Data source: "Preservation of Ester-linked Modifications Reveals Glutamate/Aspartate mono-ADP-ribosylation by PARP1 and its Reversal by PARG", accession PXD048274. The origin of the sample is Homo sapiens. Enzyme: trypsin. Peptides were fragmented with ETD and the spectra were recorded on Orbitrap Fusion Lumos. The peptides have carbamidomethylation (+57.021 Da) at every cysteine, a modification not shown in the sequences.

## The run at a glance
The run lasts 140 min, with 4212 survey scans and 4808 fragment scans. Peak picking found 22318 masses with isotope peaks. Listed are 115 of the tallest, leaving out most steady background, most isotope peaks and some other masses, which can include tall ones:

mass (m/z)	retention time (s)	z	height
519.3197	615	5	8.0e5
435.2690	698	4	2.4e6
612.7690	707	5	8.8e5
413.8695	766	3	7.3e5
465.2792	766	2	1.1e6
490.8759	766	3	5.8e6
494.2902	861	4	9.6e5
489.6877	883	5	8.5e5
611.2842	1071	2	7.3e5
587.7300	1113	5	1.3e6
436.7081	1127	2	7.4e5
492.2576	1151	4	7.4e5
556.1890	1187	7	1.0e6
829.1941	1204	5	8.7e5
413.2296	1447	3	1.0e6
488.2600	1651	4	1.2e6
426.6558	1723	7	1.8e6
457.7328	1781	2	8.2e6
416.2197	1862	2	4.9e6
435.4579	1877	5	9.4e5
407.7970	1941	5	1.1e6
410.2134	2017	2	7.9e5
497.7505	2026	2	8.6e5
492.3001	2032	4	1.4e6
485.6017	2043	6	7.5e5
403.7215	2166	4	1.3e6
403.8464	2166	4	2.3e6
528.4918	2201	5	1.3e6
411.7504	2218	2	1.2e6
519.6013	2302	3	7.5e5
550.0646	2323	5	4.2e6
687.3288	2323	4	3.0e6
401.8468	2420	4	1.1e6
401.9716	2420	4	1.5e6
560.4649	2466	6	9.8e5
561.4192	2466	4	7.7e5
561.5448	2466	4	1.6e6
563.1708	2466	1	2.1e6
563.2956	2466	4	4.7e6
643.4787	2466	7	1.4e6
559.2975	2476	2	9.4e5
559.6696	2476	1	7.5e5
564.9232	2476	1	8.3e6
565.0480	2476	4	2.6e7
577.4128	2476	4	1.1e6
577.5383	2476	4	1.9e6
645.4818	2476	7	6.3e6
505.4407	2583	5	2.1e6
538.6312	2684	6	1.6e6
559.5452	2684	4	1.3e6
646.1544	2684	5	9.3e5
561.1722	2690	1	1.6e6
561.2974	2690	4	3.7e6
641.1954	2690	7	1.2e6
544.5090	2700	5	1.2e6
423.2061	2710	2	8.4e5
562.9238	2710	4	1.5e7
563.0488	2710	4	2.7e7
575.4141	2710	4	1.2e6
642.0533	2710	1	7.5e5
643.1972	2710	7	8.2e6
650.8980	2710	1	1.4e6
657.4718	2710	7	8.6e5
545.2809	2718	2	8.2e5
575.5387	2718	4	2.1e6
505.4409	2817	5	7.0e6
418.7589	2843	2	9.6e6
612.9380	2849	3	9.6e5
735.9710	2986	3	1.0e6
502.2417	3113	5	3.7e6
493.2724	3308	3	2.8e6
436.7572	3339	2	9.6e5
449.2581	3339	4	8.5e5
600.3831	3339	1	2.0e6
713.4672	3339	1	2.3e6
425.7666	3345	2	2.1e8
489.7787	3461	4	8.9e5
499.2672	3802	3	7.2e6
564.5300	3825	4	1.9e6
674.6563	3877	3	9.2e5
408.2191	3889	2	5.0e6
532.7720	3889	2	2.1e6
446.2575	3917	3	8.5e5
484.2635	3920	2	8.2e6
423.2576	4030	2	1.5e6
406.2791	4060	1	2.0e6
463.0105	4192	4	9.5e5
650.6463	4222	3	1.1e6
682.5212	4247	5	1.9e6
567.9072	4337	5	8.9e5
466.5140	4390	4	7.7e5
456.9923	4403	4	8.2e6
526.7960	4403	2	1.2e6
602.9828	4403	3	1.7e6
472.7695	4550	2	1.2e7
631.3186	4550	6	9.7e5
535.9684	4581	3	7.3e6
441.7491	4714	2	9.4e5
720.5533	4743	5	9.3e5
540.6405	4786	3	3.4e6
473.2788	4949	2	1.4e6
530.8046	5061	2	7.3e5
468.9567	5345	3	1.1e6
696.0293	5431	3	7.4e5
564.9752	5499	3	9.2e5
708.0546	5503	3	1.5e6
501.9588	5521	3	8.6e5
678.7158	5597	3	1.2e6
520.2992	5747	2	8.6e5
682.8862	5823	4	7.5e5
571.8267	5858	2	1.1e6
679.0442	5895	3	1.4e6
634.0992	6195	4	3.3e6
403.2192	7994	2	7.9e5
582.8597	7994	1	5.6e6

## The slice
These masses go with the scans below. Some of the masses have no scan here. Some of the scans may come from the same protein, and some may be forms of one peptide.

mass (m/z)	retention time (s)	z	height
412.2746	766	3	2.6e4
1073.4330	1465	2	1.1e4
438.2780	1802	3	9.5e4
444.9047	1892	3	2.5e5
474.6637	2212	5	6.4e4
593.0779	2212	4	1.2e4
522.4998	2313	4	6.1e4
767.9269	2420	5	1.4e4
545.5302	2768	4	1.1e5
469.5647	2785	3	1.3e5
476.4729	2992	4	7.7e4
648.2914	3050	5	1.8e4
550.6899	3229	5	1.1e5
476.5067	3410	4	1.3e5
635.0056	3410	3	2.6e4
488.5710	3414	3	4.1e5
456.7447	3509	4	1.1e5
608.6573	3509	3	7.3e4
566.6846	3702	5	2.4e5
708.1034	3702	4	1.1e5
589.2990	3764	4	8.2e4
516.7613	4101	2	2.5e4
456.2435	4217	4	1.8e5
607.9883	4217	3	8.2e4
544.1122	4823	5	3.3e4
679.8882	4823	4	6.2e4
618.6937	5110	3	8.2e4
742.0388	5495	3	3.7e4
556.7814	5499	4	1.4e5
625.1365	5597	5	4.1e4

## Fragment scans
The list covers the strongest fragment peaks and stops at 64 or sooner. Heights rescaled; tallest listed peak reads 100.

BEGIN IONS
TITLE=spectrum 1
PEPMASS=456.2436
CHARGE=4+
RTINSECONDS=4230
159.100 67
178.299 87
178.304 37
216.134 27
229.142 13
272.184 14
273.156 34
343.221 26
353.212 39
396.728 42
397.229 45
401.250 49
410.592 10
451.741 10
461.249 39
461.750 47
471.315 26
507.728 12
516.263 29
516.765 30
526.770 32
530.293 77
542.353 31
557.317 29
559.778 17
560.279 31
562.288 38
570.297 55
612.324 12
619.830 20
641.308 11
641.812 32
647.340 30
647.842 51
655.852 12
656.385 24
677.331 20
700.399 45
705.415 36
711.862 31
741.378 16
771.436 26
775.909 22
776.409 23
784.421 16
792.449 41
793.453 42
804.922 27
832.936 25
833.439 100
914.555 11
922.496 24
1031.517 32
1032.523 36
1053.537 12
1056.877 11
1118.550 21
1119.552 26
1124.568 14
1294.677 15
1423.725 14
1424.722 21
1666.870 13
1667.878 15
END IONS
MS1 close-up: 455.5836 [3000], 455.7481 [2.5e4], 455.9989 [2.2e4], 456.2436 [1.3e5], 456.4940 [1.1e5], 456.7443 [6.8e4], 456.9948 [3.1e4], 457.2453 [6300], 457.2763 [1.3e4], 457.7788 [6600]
Leading candidate: TPGKEAVAMESYAKALR
Posterior probability: 0.99
Annotated peaks: 159.10 z1, 216.13 c2, 272.18 z2, 273.16 c3, 343.22 z3, 353.21 z6++, 396.73 z7++, 401.25 c4, 451.74 c9++, 461.25 z8++, 471.32 z4, 516.26 c10++, 516.77 c10++ isotope, 526.77 z9++, 530.29 c5, 542.35 z5, 559.78 c11++, 562.29 z10++, 641.31 c12++, 647.34 z12++, 700.40 c7, 705.42 z6, 711.86 z13++, 771.44 c8, 775.91 z14++, 776.41 z14++ isotope, 792.45 z7, 793.45 z7+H, 832.94 c16++, 922.50 z8+H, 1031.52 c10, 1032.52 c10 isotope, 1053.54 z9+H, 1118.55 c11, 1119.55 c11 isotope, 1294.68 z12+H, 1423.73 z13+H, 1424.72 z13+H isotope

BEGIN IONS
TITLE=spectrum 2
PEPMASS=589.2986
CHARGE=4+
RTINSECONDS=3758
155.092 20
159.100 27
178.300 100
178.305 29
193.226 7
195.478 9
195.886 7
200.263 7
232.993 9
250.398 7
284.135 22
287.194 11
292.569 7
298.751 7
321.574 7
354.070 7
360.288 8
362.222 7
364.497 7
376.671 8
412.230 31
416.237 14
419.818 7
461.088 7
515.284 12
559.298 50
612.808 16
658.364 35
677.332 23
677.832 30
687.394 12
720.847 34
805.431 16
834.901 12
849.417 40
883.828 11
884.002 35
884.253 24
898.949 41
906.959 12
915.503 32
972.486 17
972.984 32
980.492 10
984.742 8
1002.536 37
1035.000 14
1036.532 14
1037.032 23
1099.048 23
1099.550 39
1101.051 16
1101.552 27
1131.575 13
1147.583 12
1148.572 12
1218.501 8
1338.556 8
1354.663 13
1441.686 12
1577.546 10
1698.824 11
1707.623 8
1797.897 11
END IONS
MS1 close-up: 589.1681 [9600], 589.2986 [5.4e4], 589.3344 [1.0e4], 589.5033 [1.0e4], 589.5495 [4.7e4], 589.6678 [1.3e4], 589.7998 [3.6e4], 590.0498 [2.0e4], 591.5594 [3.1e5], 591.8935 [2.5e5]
Leading candidate: HEKFKVESEQQYFEIEKR
Posterior probability: 0.99
Annotated peaks: 155.09 c1, 159.10 z1, 284.14 c2, 287.19 z2, 412.23 c3, 416.24 z3, 559.30 c4, 612.81 z9++, 658.36 z5, 677.33 z10++, 677.83 z10++ isotope, 687.39 c5, 720.85 z11++, 805.43 z6, 834.90 z13++, 849.42 c13++, 898.95 z14++, 915.50 c7, 972.49 z15++, 972.98 z15++ isotope, 1002.54 c8, 1035.00 c16++, 1036.53 z16++, 1037.03 z16++ isotope, 1099.05 c17++, 1099.55 c17++ isotope, 1101.05 z17++, 1101.55 z17++ isotope, 1131.58 c9, 1354.66 z10+H, 1441.69 z11+H, 1797.90 z14+H

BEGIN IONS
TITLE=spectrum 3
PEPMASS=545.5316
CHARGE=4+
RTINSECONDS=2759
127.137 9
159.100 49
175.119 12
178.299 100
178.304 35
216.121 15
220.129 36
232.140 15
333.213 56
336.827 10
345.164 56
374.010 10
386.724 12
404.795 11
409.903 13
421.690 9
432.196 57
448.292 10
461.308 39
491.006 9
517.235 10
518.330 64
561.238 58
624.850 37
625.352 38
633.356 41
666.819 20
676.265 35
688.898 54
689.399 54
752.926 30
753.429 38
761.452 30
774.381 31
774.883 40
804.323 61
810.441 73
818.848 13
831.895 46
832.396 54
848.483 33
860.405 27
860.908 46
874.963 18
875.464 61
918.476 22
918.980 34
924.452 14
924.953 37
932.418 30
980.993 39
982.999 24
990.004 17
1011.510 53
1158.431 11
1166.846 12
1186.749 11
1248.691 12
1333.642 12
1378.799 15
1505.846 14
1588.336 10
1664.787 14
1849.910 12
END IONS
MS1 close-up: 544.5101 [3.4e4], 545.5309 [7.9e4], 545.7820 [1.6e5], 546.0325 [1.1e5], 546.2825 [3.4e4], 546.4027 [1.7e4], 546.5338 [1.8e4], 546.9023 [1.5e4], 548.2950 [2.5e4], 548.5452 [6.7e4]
Leading candidate: TTLKGDKSWITKQDESEGR
Posterior probability: 0.99
Annotated peaks: 159.10 z1, 175.12 y1, 216.12 z2, 220.13 c2, 232.14 y2, 333.21 c3, 345.16 z3, 432.20 z4, 461.31 c4, 517.24 z9++, 518.33 c5, 561.24 z5, 624.85 c11++, 625.35 c11++ isotope, 633.36 c6, 666.82 z11++, 676.27 z6, 688.90 c12++, 689.40 c12++ isotope, 752.93 c13++, 753.43 c13++ isotope, 761.45 c7, 774.38 z13++, 774.88 z13++ isotope, 804.32 z7, 810.44 c14++, 831.90 z14++, 832.40 z14++ isotope, 848.48 c8, 860.41 z15++, 860.91 z15++ isotope, 874.96 c15++, 918.48 c16++, 918.98 c16++ isotope, 924.45 z16++, 932.42 z8, 980.99 z17++, 983.00 c17++, 1011.51 c18++, 1248.69 c11, 1333.64 z11+H

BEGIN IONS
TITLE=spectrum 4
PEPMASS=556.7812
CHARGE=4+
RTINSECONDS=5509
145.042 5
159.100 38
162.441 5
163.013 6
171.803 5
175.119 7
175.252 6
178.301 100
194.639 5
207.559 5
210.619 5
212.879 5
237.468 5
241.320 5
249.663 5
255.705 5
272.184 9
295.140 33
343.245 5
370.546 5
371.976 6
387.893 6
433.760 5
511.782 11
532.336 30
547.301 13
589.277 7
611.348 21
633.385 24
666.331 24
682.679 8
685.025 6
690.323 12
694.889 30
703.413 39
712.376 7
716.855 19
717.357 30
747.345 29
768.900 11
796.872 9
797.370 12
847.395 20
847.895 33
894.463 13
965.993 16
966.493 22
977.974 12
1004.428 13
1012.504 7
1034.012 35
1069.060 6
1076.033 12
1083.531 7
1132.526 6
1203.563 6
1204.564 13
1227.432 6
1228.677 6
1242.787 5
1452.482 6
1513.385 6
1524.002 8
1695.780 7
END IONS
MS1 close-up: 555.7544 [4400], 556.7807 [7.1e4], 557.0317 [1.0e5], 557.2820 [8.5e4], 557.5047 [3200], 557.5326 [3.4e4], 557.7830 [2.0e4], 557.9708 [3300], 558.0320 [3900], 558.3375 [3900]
Leading candidate: YNFFTGCPKAKTCTFILR
Posterior probability: 0.99
Annotated peaks: 159.10 z1, 175.12 y1, 272.18 z2, 295.14 c2, 511.78 z8++, 532.34 z4, 547.30 z9++, 589.28 c4, 611.35 z10++, 633.39 z5, 666.33 c11++, 690.32 c5, 716.86 c12++, 717.36 c12++ isotope, 747.35 c6, 796.87 c13++, 797.37 c13++ isotope, 847.40 c14++, 847.90 c14++ isotope, 894.46 z7, 965.99 z16++, 966.49 z16++ isotope, 1004.43 c8, 1034.01 c17++, 1132.53 c9, 1203.56 c10

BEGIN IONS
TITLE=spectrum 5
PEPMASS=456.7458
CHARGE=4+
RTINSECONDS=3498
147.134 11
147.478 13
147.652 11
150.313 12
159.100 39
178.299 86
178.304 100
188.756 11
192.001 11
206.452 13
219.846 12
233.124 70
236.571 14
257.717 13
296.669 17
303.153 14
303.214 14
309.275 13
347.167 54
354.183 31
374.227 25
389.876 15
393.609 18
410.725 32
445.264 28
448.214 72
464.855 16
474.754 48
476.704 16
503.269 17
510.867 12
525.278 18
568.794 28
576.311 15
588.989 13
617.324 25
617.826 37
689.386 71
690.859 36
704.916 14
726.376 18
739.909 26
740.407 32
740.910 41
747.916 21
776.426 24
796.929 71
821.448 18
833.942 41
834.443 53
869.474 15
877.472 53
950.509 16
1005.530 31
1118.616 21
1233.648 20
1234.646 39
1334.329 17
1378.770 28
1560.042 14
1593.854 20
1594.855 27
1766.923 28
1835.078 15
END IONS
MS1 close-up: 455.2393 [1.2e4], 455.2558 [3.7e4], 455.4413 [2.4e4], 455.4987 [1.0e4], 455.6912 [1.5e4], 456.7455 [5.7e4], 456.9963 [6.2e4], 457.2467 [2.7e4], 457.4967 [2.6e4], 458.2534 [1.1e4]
Leading candidate: SQNTKISTQLDFASKR
Posterior probability: 0.99
Annotated peaks: 159.10 z1, 233.12 c2, 296.67 z5++, 303.21 y2, 347.17 c3, 354.18 z6++, 374.23 z3, 410.73 z7++, 445.26 z4, 448.21 c4, 474.75 z8++, 503.27 c9++, 525.28 z9++, 568.79 z10++, 576.31 c5, 617.32 c11++, 617.83 c11++ isotope, 689.39 c6, 690.86 c12++, 726.38 c13++, 739.91 z13++, 740.41 z13++ isotope, 740.91 z13++ 2nd isotope, 776.43 c7, 796.93 z14++, 821.45 z7+H, 833.94 c15++, 834.44 c15++ isotope, 877.47 c8, 1005.53 c9, 1118.62 c10, 1233.65 c11, 1378.77 z12+H, 1593.85 z14+H, 1594.86 z14+H isotope

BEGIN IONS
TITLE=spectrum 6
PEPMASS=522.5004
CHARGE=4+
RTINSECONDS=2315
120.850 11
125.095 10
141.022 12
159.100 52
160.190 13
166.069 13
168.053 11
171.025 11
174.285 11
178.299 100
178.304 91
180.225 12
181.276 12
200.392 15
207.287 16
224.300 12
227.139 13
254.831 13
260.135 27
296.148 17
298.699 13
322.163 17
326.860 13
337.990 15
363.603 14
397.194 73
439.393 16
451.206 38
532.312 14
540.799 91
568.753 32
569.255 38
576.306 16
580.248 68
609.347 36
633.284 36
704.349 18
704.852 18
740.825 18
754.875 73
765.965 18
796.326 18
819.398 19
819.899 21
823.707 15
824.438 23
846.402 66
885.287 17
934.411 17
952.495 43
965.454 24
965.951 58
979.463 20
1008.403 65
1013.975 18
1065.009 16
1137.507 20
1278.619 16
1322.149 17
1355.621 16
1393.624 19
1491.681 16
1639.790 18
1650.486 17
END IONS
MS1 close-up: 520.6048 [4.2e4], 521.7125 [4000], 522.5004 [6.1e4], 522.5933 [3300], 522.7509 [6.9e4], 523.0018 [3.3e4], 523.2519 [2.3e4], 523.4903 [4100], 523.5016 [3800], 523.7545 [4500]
Leading candidate: NQHLVSQQKDPDTEEYR
Posterior probability: 0.99
Annotated peaks: 159.10 z1, 260.14 c2, 322.16 z2, 397.19 c3, 451.21 z3, 540.80 c9++, 568.75 z9++, 569.26 z9++ isotope, 580.25 z4, 609.35 c5, 704.35 c12++, 704.85 c12++ isotope, 754.88 c13++, 796.33 z6, 819.40 c14++, 819.90 c14++ isotope, 824.44 c7, 846.40 z14++, 952.50 c8, 965.45 c16++, 1008.40 z8, 1137.51 z9+H, 1393.62 z11+H

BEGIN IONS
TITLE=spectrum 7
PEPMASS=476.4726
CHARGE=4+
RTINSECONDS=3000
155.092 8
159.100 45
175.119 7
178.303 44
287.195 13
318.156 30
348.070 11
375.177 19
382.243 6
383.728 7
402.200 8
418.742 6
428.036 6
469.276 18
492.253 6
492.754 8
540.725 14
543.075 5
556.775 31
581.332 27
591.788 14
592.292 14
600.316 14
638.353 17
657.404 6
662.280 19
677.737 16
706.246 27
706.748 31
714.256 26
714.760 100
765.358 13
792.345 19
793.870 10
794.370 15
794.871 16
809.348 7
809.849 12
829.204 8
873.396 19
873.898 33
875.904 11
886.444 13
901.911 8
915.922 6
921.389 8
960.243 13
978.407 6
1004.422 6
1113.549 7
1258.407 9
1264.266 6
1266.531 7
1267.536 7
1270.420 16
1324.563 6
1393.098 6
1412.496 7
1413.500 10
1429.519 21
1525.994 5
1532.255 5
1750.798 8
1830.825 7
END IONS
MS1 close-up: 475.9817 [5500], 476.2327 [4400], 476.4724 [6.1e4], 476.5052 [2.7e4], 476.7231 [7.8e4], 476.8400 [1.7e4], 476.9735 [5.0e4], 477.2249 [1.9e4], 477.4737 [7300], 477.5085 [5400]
Leading candidate: HYGAVSCEGCKGFFKR
Posterior probability: 0.99
Annotated peaks: 155.09 c1, 159.10 z1, 175.12 y1, 287.20 z2, 318.16 c2, 375.18 c3, 383.73 z6++, 492.25 z8++, 556.78 z9++, 581.33 z4, 638.35 z5, 662.28 c12++, 765.36 z13++, 792.35 c7, 793.87 z14++, 794.37 z14++ isotope, 794.87 z14++ 2nd isotope, 809.35 c14++, 809.85 c14++ isotope, 873.40 c15++, 873.90 c15++ isotope, 921.39 c8, 978.41 c9, 1113.55 z9+H, 1266.53 c11, 1267.54 c11 isotope, 1750.80 z15+H

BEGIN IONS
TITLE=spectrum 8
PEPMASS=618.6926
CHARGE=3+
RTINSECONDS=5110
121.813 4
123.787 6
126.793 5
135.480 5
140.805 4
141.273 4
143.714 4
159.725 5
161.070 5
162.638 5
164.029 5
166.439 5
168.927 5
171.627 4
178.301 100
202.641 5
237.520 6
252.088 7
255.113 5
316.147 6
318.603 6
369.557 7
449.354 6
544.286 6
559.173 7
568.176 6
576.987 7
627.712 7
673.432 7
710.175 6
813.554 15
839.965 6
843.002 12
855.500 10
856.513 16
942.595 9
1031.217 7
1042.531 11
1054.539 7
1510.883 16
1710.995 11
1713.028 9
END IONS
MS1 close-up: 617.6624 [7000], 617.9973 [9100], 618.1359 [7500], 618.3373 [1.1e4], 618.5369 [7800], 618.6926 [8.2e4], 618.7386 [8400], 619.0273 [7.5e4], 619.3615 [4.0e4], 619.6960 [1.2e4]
Leading candidate: QSILILKEQIQKSTGAP
Posterior probability: 0.90
Annotated peaks: 544.29 z6, 813.55 c7, 843.00 c15++, 855.50 z16++, 942.60 c8, 1042.53 z10, 1510.88 z14+H, 1711.00 z16+H

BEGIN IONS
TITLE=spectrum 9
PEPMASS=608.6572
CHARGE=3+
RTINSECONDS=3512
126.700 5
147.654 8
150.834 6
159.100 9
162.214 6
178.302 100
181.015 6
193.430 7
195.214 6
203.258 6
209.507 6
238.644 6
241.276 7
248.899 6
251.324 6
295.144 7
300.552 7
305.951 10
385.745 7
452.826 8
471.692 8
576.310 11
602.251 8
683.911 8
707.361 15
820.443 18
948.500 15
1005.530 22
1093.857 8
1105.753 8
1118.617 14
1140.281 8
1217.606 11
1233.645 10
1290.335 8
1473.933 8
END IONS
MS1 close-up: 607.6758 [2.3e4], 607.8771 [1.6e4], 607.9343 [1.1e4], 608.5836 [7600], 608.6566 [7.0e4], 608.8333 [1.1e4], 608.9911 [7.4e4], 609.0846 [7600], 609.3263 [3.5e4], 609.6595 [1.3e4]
Same neutral mass as scan 5, at another charge and at about the same time. The peaks in common include that scan's c5, c9, c10, c11 and z1.
Leading candidate: SQNTKISTQLDFASKR
Posterior probability: 0.90
Annotated peaks: 159.10 z1, 576.31 c5, 707.36 z6, 820.44 z7, 948.50 z8, 1005.53 c9, 1118.62 c10, 1233.65 c11

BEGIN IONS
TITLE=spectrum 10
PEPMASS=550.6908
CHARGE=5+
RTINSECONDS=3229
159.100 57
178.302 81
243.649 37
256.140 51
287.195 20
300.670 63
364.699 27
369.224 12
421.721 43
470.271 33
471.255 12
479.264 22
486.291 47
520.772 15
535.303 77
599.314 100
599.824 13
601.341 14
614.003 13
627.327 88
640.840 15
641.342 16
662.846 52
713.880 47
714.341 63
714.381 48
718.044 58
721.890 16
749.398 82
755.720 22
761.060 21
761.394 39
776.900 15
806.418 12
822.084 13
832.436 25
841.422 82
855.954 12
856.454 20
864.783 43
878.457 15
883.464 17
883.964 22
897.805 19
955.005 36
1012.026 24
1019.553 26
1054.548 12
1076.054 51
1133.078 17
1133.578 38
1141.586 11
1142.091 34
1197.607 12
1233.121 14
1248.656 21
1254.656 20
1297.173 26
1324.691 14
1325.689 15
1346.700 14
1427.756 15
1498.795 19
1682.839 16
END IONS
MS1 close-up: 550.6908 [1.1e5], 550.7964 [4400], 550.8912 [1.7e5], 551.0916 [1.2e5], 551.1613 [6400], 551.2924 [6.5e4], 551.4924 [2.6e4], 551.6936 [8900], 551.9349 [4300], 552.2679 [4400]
Leading candidate: THLTEDTPKVNADIEKVNQNQAKR
Posterior probability: 0.99
Annotated peaks: 159.10 z1, 243.65 z4++, 256.14 c2, 287.20 z2, 300.67 z5++, 364.70 z6++, 369.22 c3, 421.72 z7++, 470.27 c4, 471.26 z8++, 486.29 z4, 520.77 c9++, 535.30 z9++, 599.31 c5, 599.82 z10++, 601.34 z5+H, 627.33 c11++, 662.85 c12++, 713.88 z12++, 714.34 c6, 714.38 z12++ isotope, 718.04 z19+++, 749.40 z13++, 755.72 c20+++, 761.06 z20+++, 761.39 z20+++ isotope, 776.90 c14++, 806.42 z14++, 822.08 c22+++, 832.44 z22+++, 841.42 c15++, 855.95 z15++, 856.45 z15++ isotope, 864.78 c23+++, 955.01 c17++, 1012.03 c18++, 1076.05 c19++, 1133.08 c20++, 1133.58 c20++ isotope, 1324.69 c12, 1325.69 c12 isotope, 1427.76 z12+H, 1498.80 z13+H

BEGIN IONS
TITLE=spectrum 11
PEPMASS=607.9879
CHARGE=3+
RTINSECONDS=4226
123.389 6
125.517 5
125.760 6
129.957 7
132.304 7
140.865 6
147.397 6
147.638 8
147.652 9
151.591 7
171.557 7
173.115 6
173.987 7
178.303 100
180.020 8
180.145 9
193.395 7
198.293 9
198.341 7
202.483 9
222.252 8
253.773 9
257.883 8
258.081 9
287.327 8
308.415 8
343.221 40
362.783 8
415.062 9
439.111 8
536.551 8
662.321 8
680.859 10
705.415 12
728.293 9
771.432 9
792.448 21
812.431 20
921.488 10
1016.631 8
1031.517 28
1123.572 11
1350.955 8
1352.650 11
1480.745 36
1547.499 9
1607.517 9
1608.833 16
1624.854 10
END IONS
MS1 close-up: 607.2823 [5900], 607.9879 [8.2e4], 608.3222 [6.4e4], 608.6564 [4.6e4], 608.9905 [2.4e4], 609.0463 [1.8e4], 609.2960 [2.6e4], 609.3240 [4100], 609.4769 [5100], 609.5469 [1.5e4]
The same neutral mass as scan 1, in a different charge state and at about the same time. The peaks in common include that scan's c8, c10, z3, z6 and z7.
Leading candidate: TPGKEAVAMESYAKALR
Posterior probability: 0.90
Annotated peaks: 343.22 z3, 705.42 z6, 771.43 c8, 792.45 z7, 921.49 z8, 1031.52 c10, 1123.57 z10, 1352.65 c13, 1480.75 c14, 1608.83 z15+H

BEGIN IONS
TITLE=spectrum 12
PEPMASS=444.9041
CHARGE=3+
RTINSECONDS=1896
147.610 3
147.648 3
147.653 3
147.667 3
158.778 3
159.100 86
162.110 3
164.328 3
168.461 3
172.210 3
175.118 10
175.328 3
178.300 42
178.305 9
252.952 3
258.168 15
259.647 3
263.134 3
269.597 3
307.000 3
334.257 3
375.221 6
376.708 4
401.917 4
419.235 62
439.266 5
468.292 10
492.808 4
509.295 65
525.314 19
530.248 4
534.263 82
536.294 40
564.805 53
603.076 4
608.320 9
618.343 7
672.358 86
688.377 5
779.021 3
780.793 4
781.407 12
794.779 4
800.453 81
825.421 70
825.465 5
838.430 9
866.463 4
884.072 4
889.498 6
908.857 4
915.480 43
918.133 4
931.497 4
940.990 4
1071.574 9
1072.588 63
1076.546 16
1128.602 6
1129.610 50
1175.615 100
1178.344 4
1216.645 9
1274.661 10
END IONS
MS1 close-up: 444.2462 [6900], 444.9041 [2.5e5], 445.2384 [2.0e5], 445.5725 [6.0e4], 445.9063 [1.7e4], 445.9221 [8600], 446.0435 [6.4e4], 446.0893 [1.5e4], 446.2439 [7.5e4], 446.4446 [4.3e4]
Leading candidate: TSGRDKYGPPVR
Posterior probability: 0.99
Annotated peaks: 159.10 z1, 175.12 y1, 258.17 z2, 263.13 c3, 419.24 c4, 468.29 y4, 509.30 z5, 525.31 y5, 534.26 c5, 536.29 z9++, 564.81 z10++, 608.32 z11++, 672.36 z6, 688.38 y6, 800.45 z7, 825.42 c7, 915.48 z8, 931.50 y8, 1071.57 z9, 1072.59 z9+H, 1076.55 c10, 1128.60 z10, 1129.61 z10+H, 1175.62 c11, 1216.65 z11+H

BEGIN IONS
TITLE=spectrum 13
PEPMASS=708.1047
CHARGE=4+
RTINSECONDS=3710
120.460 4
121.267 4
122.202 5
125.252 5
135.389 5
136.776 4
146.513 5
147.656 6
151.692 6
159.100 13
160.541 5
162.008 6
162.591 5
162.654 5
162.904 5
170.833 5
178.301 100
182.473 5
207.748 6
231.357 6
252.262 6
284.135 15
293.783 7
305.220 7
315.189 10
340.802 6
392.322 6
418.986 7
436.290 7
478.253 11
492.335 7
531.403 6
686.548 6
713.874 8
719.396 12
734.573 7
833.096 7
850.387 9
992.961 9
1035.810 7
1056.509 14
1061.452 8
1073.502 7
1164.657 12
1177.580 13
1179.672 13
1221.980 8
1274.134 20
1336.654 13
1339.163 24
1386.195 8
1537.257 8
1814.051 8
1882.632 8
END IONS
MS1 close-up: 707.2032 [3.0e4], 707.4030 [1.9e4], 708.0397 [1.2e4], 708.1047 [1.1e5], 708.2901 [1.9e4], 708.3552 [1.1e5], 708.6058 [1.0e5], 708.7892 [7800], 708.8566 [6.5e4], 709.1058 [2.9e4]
Leading candidate: HEDAQKAVDEMNGKELNGKQIYVGR
Posterior probability: 0.90
Annotated peaks: 159.10 z1, 284.14 c2, 315.19 z3, 478.25 z4, 719.40 z6, 850.39 c15++, 1056.51 c19++, 1274.13 z23++, 1336.65 c24++

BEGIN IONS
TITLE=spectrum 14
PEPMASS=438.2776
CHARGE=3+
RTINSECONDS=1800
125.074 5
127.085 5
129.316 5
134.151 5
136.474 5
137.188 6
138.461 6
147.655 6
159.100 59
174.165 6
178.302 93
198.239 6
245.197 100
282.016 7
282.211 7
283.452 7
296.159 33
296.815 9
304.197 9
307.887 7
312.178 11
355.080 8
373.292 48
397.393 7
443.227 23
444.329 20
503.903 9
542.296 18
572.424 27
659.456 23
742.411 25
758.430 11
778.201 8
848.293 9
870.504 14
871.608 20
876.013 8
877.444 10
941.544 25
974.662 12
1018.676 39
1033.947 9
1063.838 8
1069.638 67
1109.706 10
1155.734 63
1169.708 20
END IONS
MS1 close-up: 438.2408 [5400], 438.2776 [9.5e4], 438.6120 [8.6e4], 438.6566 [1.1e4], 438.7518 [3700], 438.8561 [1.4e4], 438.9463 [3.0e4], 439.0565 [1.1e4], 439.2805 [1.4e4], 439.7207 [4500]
Leading candidate: KVKAKSIVFHR
Posterior probability: 0.99
Annotated peaks: 159.10 z1, 245.20 c2, 296.16 z2, 312.18 y2, 373.29 c3, 443.23 z3, 444.33 c4, 542.30 z4, 572.42 c5, 659.46 c6, 742.41 z6, 758.43 y6, 870.50 z7, 871.61 c8, 941.54 z8, 1018.68 c9, 1069.64 z9, 1155.73 c10, 1169.71 z10+H

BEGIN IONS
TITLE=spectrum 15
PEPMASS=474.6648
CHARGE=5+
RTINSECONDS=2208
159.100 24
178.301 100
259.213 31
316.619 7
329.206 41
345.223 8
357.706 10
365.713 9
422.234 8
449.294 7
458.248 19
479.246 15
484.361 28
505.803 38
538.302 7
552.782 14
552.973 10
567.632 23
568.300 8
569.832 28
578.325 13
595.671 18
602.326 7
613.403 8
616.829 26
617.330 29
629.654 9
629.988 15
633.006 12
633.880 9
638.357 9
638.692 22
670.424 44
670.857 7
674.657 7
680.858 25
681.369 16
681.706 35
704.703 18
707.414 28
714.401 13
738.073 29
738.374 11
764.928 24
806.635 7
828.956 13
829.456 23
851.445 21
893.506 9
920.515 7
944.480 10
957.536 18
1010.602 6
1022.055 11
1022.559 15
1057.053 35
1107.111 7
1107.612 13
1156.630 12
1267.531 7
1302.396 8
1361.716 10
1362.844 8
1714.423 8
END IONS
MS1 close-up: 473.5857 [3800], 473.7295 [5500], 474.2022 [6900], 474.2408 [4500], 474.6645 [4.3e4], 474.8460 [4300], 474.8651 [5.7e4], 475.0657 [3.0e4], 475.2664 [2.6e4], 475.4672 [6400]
Leading candidate: IKKPEGKPDQKFDQKQELGR
Posterior probability: 0.99
Annotated peaks: 159.10 z1, 259.21 c2, 329.21 z3, 345.22 y3, 357.71 z6++, 458.25 z4, 479.25 z8++, 484.36 c4, 505.80 c9++, 552.78 z9++, 552.97 c14+++, 567.63 z14+++, 569.83 c10++, 595.67 c15+++, 602.33 y5, 613.40 c5, 616.83 z10++, 617.33 z10++ isotope, 629.65 z16+++, 629.99 z16+++ isotope, 633.88 c11++, 638.36 c16+++, 670.42 c6, 680.86 z11++, 681.37 c17+++, 681.71 c17+++ isotope, 704.70 z18+++, 707.41 c12++, 714.40 z6, 738.07 c19+++, 738.37 z12++, 764.93 c13++, 828.96 c14++, 829.46 c14++ isotope, 1010.60 c9, 1361.72 z11+H

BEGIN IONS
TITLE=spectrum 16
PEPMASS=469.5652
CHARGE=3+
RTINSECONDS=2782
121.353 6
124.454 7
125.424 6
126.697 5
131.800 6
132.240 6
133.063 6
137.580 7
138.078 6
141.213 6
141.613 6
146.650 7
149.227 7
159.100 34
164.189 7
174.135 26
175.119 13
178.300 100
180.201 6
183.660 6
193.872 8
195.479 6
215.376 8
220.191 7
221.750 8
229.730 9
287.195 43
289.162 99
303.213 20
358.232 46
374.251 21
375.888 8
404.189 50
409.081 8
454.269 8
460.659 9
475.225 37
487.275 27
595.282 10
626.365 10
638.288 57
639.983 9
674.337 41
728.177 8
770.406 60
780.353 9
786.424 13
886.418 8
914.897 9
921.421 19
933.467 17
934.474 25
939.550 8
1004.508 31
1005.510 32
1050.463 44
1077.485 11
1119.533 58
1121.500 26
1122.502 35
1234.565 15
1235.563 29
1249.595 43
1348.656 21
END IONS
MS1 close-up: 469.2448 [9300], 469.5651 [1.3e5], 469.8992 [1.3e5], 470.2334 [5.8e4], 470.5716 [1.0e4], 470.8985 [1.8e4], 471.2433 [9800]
Leading candidate: RDDAYWPEAKR
Posterior probability: 0.99
Annotated peaks: 159.10 z1, 174.14 c1, 175.12 y1, 287.20 z2, 289.16 c2, 303.21 y2, 358.23 z3, 374.25 y3, 404.19 c3, 475.23 c4, 487.28 z4, 638.29 c5, 770.41 z6, 786.42 y6, 921.42 c7, 933.47 z7, 934.47 z7+H, 1004.51 z8, 1005.51 z8+H, 1050.46 c8, 1119.53 z9, 1121.50 c9, 1122.50 c9 isotope, 1234.57 z10, 1235.56 z10+H, 1249.60 c10

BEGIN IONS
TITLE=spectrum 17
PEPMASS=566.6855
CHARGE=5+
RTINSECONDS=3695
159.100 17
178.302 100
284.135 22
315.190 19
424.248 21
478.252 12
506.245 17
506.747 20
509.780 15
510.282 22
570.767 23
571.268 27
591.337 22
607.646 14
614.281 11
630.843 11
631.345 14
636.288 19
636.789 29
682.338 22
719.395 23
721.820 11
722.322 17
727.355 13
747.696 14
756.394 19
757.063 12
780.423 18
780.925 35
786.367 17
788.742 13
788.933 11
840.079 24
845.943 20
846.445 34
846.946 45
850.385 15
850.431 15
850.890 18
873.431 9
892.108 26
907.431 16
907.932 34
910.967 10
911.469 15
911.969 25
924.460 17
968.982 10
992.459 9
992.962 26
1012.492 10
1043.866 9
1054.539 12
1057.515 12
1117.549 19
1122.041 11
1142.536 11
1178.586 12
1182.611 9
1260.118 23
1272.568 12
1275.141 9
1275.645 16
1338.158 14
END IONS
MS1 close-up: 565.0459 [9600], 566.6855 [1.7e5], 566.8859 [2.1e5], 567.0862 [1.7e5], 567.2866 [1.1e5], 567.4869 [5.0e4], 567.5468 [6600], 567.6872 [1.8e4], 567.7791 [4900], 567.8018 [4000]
Same neutral mass as scan 13, in a different charge state and at about the same time. The peaks in common include scan 13's c2, c15++, z1, z3, z4 and z6.
Leading candidate: HEDAQKAVDEMNGKELNGKQIYVGR
Posterior probability: 0.99
Annotated peaks: 159.10 z1, 284.14 c2, 315.19 z3, 424.25 z7++, 478.25 z4, 506.25 c9++, 506.75 c9++ isotope, 509.78 z9++, 570.77 c10++, 571.27 c10++ isotope, 591.34 z5, 630.84 z11++, 631.35 z11++ isotope, 636.29 c11++, 636.79 c11++ isotope, 719.40 z6, 721.82 c13++, 722.32 c13++ isotope, 780.42 z14++, 845.94 z15++, 846.45 z15++ isotope, 846.95 z15++ 2nd isotope, 850.39 c15++, 850.89 c15++ isotope, 992.46 c18++

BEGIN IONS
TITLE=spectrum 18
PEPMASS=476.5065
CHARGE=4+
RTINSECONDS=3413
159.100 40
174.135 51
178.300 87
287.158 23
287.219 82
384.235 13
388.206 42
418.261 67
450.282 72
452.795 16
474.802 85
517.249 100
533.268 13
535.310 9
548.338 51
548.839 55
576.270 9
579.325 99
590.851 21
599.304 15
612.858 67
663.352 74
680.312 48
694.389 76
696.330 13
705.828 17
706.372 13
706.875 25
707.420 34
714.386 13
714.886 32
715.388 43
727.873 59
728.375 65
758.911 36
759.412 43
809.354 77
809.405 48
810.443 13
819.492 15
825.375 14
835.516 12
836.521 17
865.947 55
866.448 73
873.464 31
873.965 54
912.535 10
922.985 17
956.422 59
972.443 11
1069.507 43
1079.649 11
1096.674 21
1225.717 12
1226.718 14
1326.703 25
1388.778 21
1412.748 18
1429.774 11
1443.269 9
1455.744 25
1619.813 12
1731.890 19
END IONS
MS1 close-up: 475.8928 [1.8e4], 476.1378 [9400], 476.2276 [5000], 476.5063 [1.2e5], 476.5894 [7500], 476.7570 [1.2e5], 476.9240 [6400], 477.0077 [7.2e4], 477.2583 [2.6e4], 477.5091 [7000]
Leading candidate: RLYEKKIFEYETQR
Posterior probability: 0.99
Annotated peaks: 159.10 z1, 174.14 c1, 287.16 z2, 287.22 c2, 388.21 z3, 418.26 c6++, 450.28 c3, 474.80 c7++, 517.25 z4, 533.27 y4, 548.34 c8++, 548.84 c8++ isotope, 579.33 c4, 599.30 z9++, 612.86 c9++, 663.35 z10++, 680.31 z5, 694.39 c10++, 696.33 y5, 707.42 c5, 727.87 z11++, 728.38 z11++ isotope, 758.91 c11++, 759.41 c11++ isotope, 809.35 z6, 809.41 z12++, 825.38 y6, 835.52 c6, 865.95 z13++, 866.45 z13++ isotope, 873.46 c13++, 873.97 c13++ isotope, 956.42 z7, 972.44 y7, 1069.51 z8, 1326.70 z10+H, 1455.74 z11+H, 1731.89 z13+H

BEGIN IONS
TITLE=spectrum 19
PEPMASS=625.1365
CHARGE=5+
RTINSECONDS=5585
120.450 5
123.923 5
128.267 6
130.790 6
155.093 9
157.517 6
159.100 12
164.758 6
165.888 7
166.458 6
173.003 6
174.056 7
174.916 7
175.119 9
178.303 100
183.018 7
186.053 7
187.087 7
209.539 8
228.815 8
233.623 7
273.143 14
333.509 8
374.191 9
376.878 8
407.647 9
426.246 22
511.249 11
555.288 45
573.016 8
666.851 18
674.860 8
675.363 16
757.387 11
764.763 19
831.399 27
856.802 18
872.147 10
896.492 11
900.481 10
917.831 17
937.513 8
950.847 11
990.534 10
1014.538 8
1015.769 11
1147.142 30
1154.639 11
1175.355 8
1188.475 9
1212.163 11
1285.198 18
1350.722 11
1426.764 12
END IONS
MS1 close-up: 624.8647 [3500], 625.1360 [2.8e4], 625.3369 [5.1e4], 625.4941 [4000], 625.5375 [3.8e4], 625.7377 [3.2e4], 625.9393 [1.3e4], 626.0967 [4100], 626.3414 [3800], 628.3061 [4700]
Leading candidate: HLTGEFEKKYVATLGVEVHPLVFHTNR
Posterior probability: 0.90
Annotated peaks: 155.09 c1, 159.10 z1, 175.12 y1, 273.14 z2, 374.19 z3, 426.25 c4, 511.25 z4, 555.29 c5, 666.85 z11++, 675.36 c11++, 757.39 z6, 764.76 z20+++, 831.40 c7, 856.80 z22+++, 950.85 c25+++

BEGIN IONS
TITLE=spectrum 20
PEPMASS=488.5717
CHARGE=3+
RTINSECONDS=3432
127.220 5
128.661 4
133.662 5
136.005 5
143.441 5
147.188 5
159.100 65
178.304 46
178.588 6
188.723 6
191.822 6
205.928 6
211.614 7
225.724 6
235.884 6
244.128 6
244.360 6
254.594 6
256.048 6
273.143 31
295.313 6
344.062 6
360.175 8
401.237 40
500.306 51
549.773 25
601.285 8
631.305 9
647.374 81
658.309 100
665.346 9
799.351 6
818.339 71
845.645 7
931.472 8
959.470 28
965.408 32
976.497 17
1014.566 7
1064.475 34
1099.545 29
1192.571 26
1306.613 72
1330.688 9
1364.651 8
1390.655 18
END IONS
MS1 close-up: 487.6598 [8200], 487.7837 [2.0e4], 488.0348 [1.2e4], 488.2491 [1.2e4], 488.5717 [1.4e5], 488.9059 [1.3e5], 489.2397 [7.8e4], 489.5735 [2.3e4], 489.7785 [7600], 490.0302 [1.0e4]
Leading candidate: WYHPGCFVKNR
Posterior probability: 0.99
Annotated peaks: 159.10 z1, 273.14 z2, 401.24 z3, 500.31 z4, 549.77 z9++, 601.29 c4, 631.31 z10++, 647.37 z5, 658.31 c5, 818.34 c6, 965.41 c7, 1064.48 c8, 1099.55 z9+H, 1192.57 c9, 1306.61 c10

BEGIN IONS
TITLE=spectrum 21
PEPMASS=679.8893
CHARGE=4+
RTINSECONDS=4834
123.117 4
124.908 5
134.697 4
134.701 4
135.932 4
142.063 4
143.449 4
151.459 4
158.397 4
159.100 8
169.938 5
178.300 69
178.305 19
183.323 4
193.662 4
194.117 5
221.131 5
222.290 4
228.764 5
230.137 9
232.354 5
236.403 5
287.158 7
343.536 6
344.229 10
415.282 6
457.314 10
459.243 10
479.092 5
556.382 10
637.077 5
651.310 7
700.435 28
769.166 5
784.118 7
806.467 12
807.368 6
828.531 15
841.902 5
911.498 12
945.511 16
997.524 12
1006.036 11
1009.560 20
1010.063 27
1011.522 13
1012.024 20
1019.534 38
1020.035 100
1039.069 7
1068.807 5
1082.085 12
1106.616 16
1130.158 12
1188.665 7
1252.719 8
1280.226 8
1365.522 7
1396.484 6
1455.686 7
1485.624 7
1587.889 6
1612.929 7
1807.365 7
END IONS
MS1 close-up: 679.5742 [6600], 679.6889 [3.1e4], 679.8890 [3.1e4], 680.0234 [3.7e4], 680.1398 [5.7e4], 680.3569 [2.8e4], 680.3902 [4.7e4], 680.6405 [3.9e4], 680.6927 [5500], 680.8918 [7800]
Leading candidate: TPKIVSGKDYNVTANSKLVIITAGAR
Posterior probability: 0.90
Annotated peaks: 159.10 z1, 230.14 z2, 287.16 z3, 344.23 c3, 457.31 c4, 459.24 z5, 556.38 c5, 700.44 c7, 806.47 z16++, 828.53 c8, 945.51 z18++, 1009.56 z19++, 1010.06 z19++ isotope, 1106.62 c10, 1130.16 c21++, 1280.23 c25++, 1612.93 z16+H

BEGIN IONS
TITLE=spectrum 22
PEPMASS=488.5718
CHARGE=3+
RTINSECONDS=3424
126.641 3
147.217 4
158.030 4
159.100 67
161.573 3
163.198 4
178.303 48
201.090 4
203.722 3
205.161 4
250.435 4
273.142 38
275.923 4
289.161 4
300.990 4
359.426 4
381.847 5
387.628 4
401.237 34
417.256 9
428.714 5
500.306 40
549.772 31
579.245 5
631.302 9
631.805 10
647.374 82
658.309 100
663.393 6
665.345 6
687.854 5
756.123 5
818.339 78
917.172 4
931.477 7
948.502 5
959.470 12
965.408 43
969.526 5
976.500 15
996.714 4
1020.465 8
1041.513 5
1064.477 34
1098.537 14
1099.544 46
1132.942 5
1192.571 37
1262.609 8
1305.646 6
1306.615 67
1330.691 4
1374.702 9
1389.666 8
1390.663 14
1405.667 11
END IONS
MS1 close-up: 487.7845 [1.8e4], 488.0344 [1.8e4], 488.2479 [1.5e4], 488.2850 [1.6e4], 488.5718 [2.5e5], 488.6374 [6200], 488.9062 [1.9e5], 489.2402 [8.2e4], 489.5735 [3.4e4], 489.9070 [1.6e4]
The same precursor as scan 20 and at about the same time. The peaks in common include that scan's c10, z1, z2, z3, z4, z5, z9++ and z10++.
Leading candidate: WYHPGCFVKNR
Posterior probability: 0.99
Annotated peaks: 159.10 z1, 273.14 z2, 289.16 y2, 401.24 z3, 417.26 y3, 500.31 z4, 549.77 z9++, 631.30 z10++, 631.81 z10++ isotope, 647.37 z5, 658.31 c5, 663.39 y5, 818.34 c6, 965.41 c7, 1064.48 c8, 1098.54 z9, 1099.54 z9+H, 1192.57 c9, 1262.61 z10+H, 1306.62 c10

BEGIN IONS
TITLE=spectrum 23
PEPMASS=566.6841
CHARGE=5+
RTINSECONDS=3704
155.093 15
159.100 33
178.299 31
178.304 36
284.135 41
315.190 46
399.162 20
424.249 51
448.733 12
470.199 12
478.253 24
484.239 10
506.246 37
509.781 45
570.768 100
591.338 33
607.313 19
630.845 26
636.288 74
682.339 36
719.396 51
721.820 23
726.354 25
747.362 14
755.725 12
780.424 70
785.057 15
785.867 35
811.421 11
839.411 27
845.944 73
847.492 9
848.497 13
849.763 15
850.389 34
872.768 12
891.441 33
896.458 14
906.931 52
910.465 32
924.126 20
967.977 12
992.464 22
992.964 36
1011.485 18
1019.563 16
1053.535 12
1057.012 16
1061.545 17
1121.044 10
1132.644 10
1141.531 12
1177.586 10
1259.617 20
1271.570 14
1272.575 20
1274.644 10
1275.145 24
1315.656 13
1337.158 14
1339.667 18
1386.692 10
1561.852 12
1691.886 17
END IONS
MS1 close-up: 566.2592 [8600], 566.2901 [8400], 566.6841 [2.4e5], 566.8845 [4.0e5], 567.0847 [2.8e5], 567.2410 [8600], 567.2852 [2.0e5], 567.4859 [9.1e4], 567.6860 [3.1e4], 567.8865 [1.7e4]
The same neutral mass as scan 13, at another charge and at about the same time. Shared peaks include that scan's c2, c15++, z1, z3, z4 and z6.
Leading candidate: HEDAQKAVDEMNGKELNGKQIYVGR
Posterior probability: 0.99
Annotated peaks: 155.09 c1, 159.10 z1, 284.14 c2, 315.19 z3, 399.16 c3, 424.25 z7++, 448.73 c8++, 470.20 c4, 478.25 z4, 506.25 c9++, 509.78 z9++, 570.77 c10++, 591.34 z5, 607.31 z16+++, 630.85 z11++, 636.29 c11++, 719.40 z6, 721.82 c13++, 726.35 c6, 747.36 c20+++, 780.42 z14++, 785.06 c21+++, 785.87 c14++, 811.42 z22+++, 839.41 c22+++, 845.94 z15++, 847.49 z7, 848.50 z7+H, 849.76 z23+++, 850.39 c15++, 891.44 c24+++, 896.46 c8, 906.93 c16++, 910.47 z16++, 967.98 z17++, 992.46 c18++, 992.96 c18++ isotope, 1011.49 c9, 1019.56 z9+H, 1132.64 z10+H, 1271.57 c11, 1272.58 c11 isotope, 1691.89 z15+H

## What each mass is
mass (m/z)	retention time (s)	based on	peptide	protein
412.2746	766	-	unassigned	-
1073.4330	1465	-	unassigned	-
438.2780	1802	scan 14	KVKAKSIVFHR	RAN
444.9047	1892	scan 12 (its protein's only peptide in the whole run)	TSGRDKYGPPVR	SRSF6 (rests on one peptide)
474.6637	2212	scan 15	IKKPEGKPDQKFDQKQELGR	MATR3
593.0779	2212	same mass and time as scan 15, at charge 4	IKKPEGKPDQKFDQKQELGR	MATR3
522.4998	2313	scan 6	NQHLVSQQKDPDTEEYR	TPR
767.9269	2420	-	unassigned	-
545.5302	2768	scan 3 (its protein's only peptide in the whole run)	TTLKGDKSWITKQDESEGR	ZNF185 (rests on one peptide)
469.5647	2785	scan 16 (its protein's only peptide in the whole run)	RDDAYWPEAKR	SAFB (rests on one peptide)
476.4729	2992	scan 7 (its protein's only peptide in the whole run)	HYGAVSCEGCKGFFKR	NR2C2 (rests on one peptide)
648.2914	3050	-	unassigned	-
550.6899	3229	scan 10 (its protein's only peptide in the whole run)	THLTEDTPKVNADIEKVNQNQAKR	NSDHL (rests on one peptide)
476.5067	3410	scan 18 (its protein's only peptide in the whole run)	RLYEKKIFEYETQR	EMD (rests on one peptide)
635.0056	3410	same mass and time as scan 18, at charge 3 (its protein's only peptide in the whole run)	RLYEKKIFEYETQR	EMD (rests on one peptide)
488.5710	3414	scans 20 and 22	WYHPGCFVKNR	PARP1
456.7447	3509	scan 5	SQNTKISTQLDFASKR	TPR
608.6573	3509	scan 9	SQNTKISTQLDFASKR	TPR
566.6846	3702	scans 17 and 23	HEDAQKAVDEMNGKELNGKQIYVGR	PABPC1 (or a close relative)
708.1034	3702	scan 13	HEDAQKAVDEMNGKELNGKQIYVGR	PABPC1 (or a close relative)
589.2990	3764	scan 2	HEKFKVESEQQYFEIEKR	TPR
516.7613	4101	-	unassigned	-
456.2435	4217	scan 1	TPGKEAVAMESYAKALR	CCT2
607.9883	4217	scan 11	TPGKEAVAMESYAKALR	CCT2
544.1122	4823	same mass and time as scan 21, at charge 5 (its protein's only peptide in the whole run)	TPKIVSGKDYNVTANSKLVIITAGAR	LDHA (rests on one peptide)
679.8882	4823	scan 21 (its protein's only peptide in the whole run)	TPKIVSGKDYNVTANSKLVIITAGAR	LDHA (rests on one peptide)
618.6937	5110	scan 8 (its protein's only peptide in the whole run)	QSILILKEQIQKSTGAP	CSTF2 (rests on one peptide)
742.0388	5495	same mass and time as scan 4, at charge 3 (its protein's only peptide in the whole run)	YNFFTGCPKAKTCTFILR	CCT7 (rests on one peptide)
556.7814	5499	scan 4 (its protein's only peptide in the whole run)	YNFFTGCPKAKTCTFILR	CCT7 (rests on one peptide)
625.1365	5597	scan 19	HLTGEFEKKYVATLGVEVHPLVFHTNR	RAN

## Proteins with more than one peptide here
- Scans 2, 5, 6 and 9: 3 peptides of Nucleoprotein TPR (TPR, P12270). These scans cover residues 43-60, 709-724 and 1339-1355 of its 2363 residues.
- Scans 14 and 19: 2 peptides of GTP-binding nuclear protein Ran (RAN, P62826). These scans cover residues 30-56 and 130-140 of its 216 residues.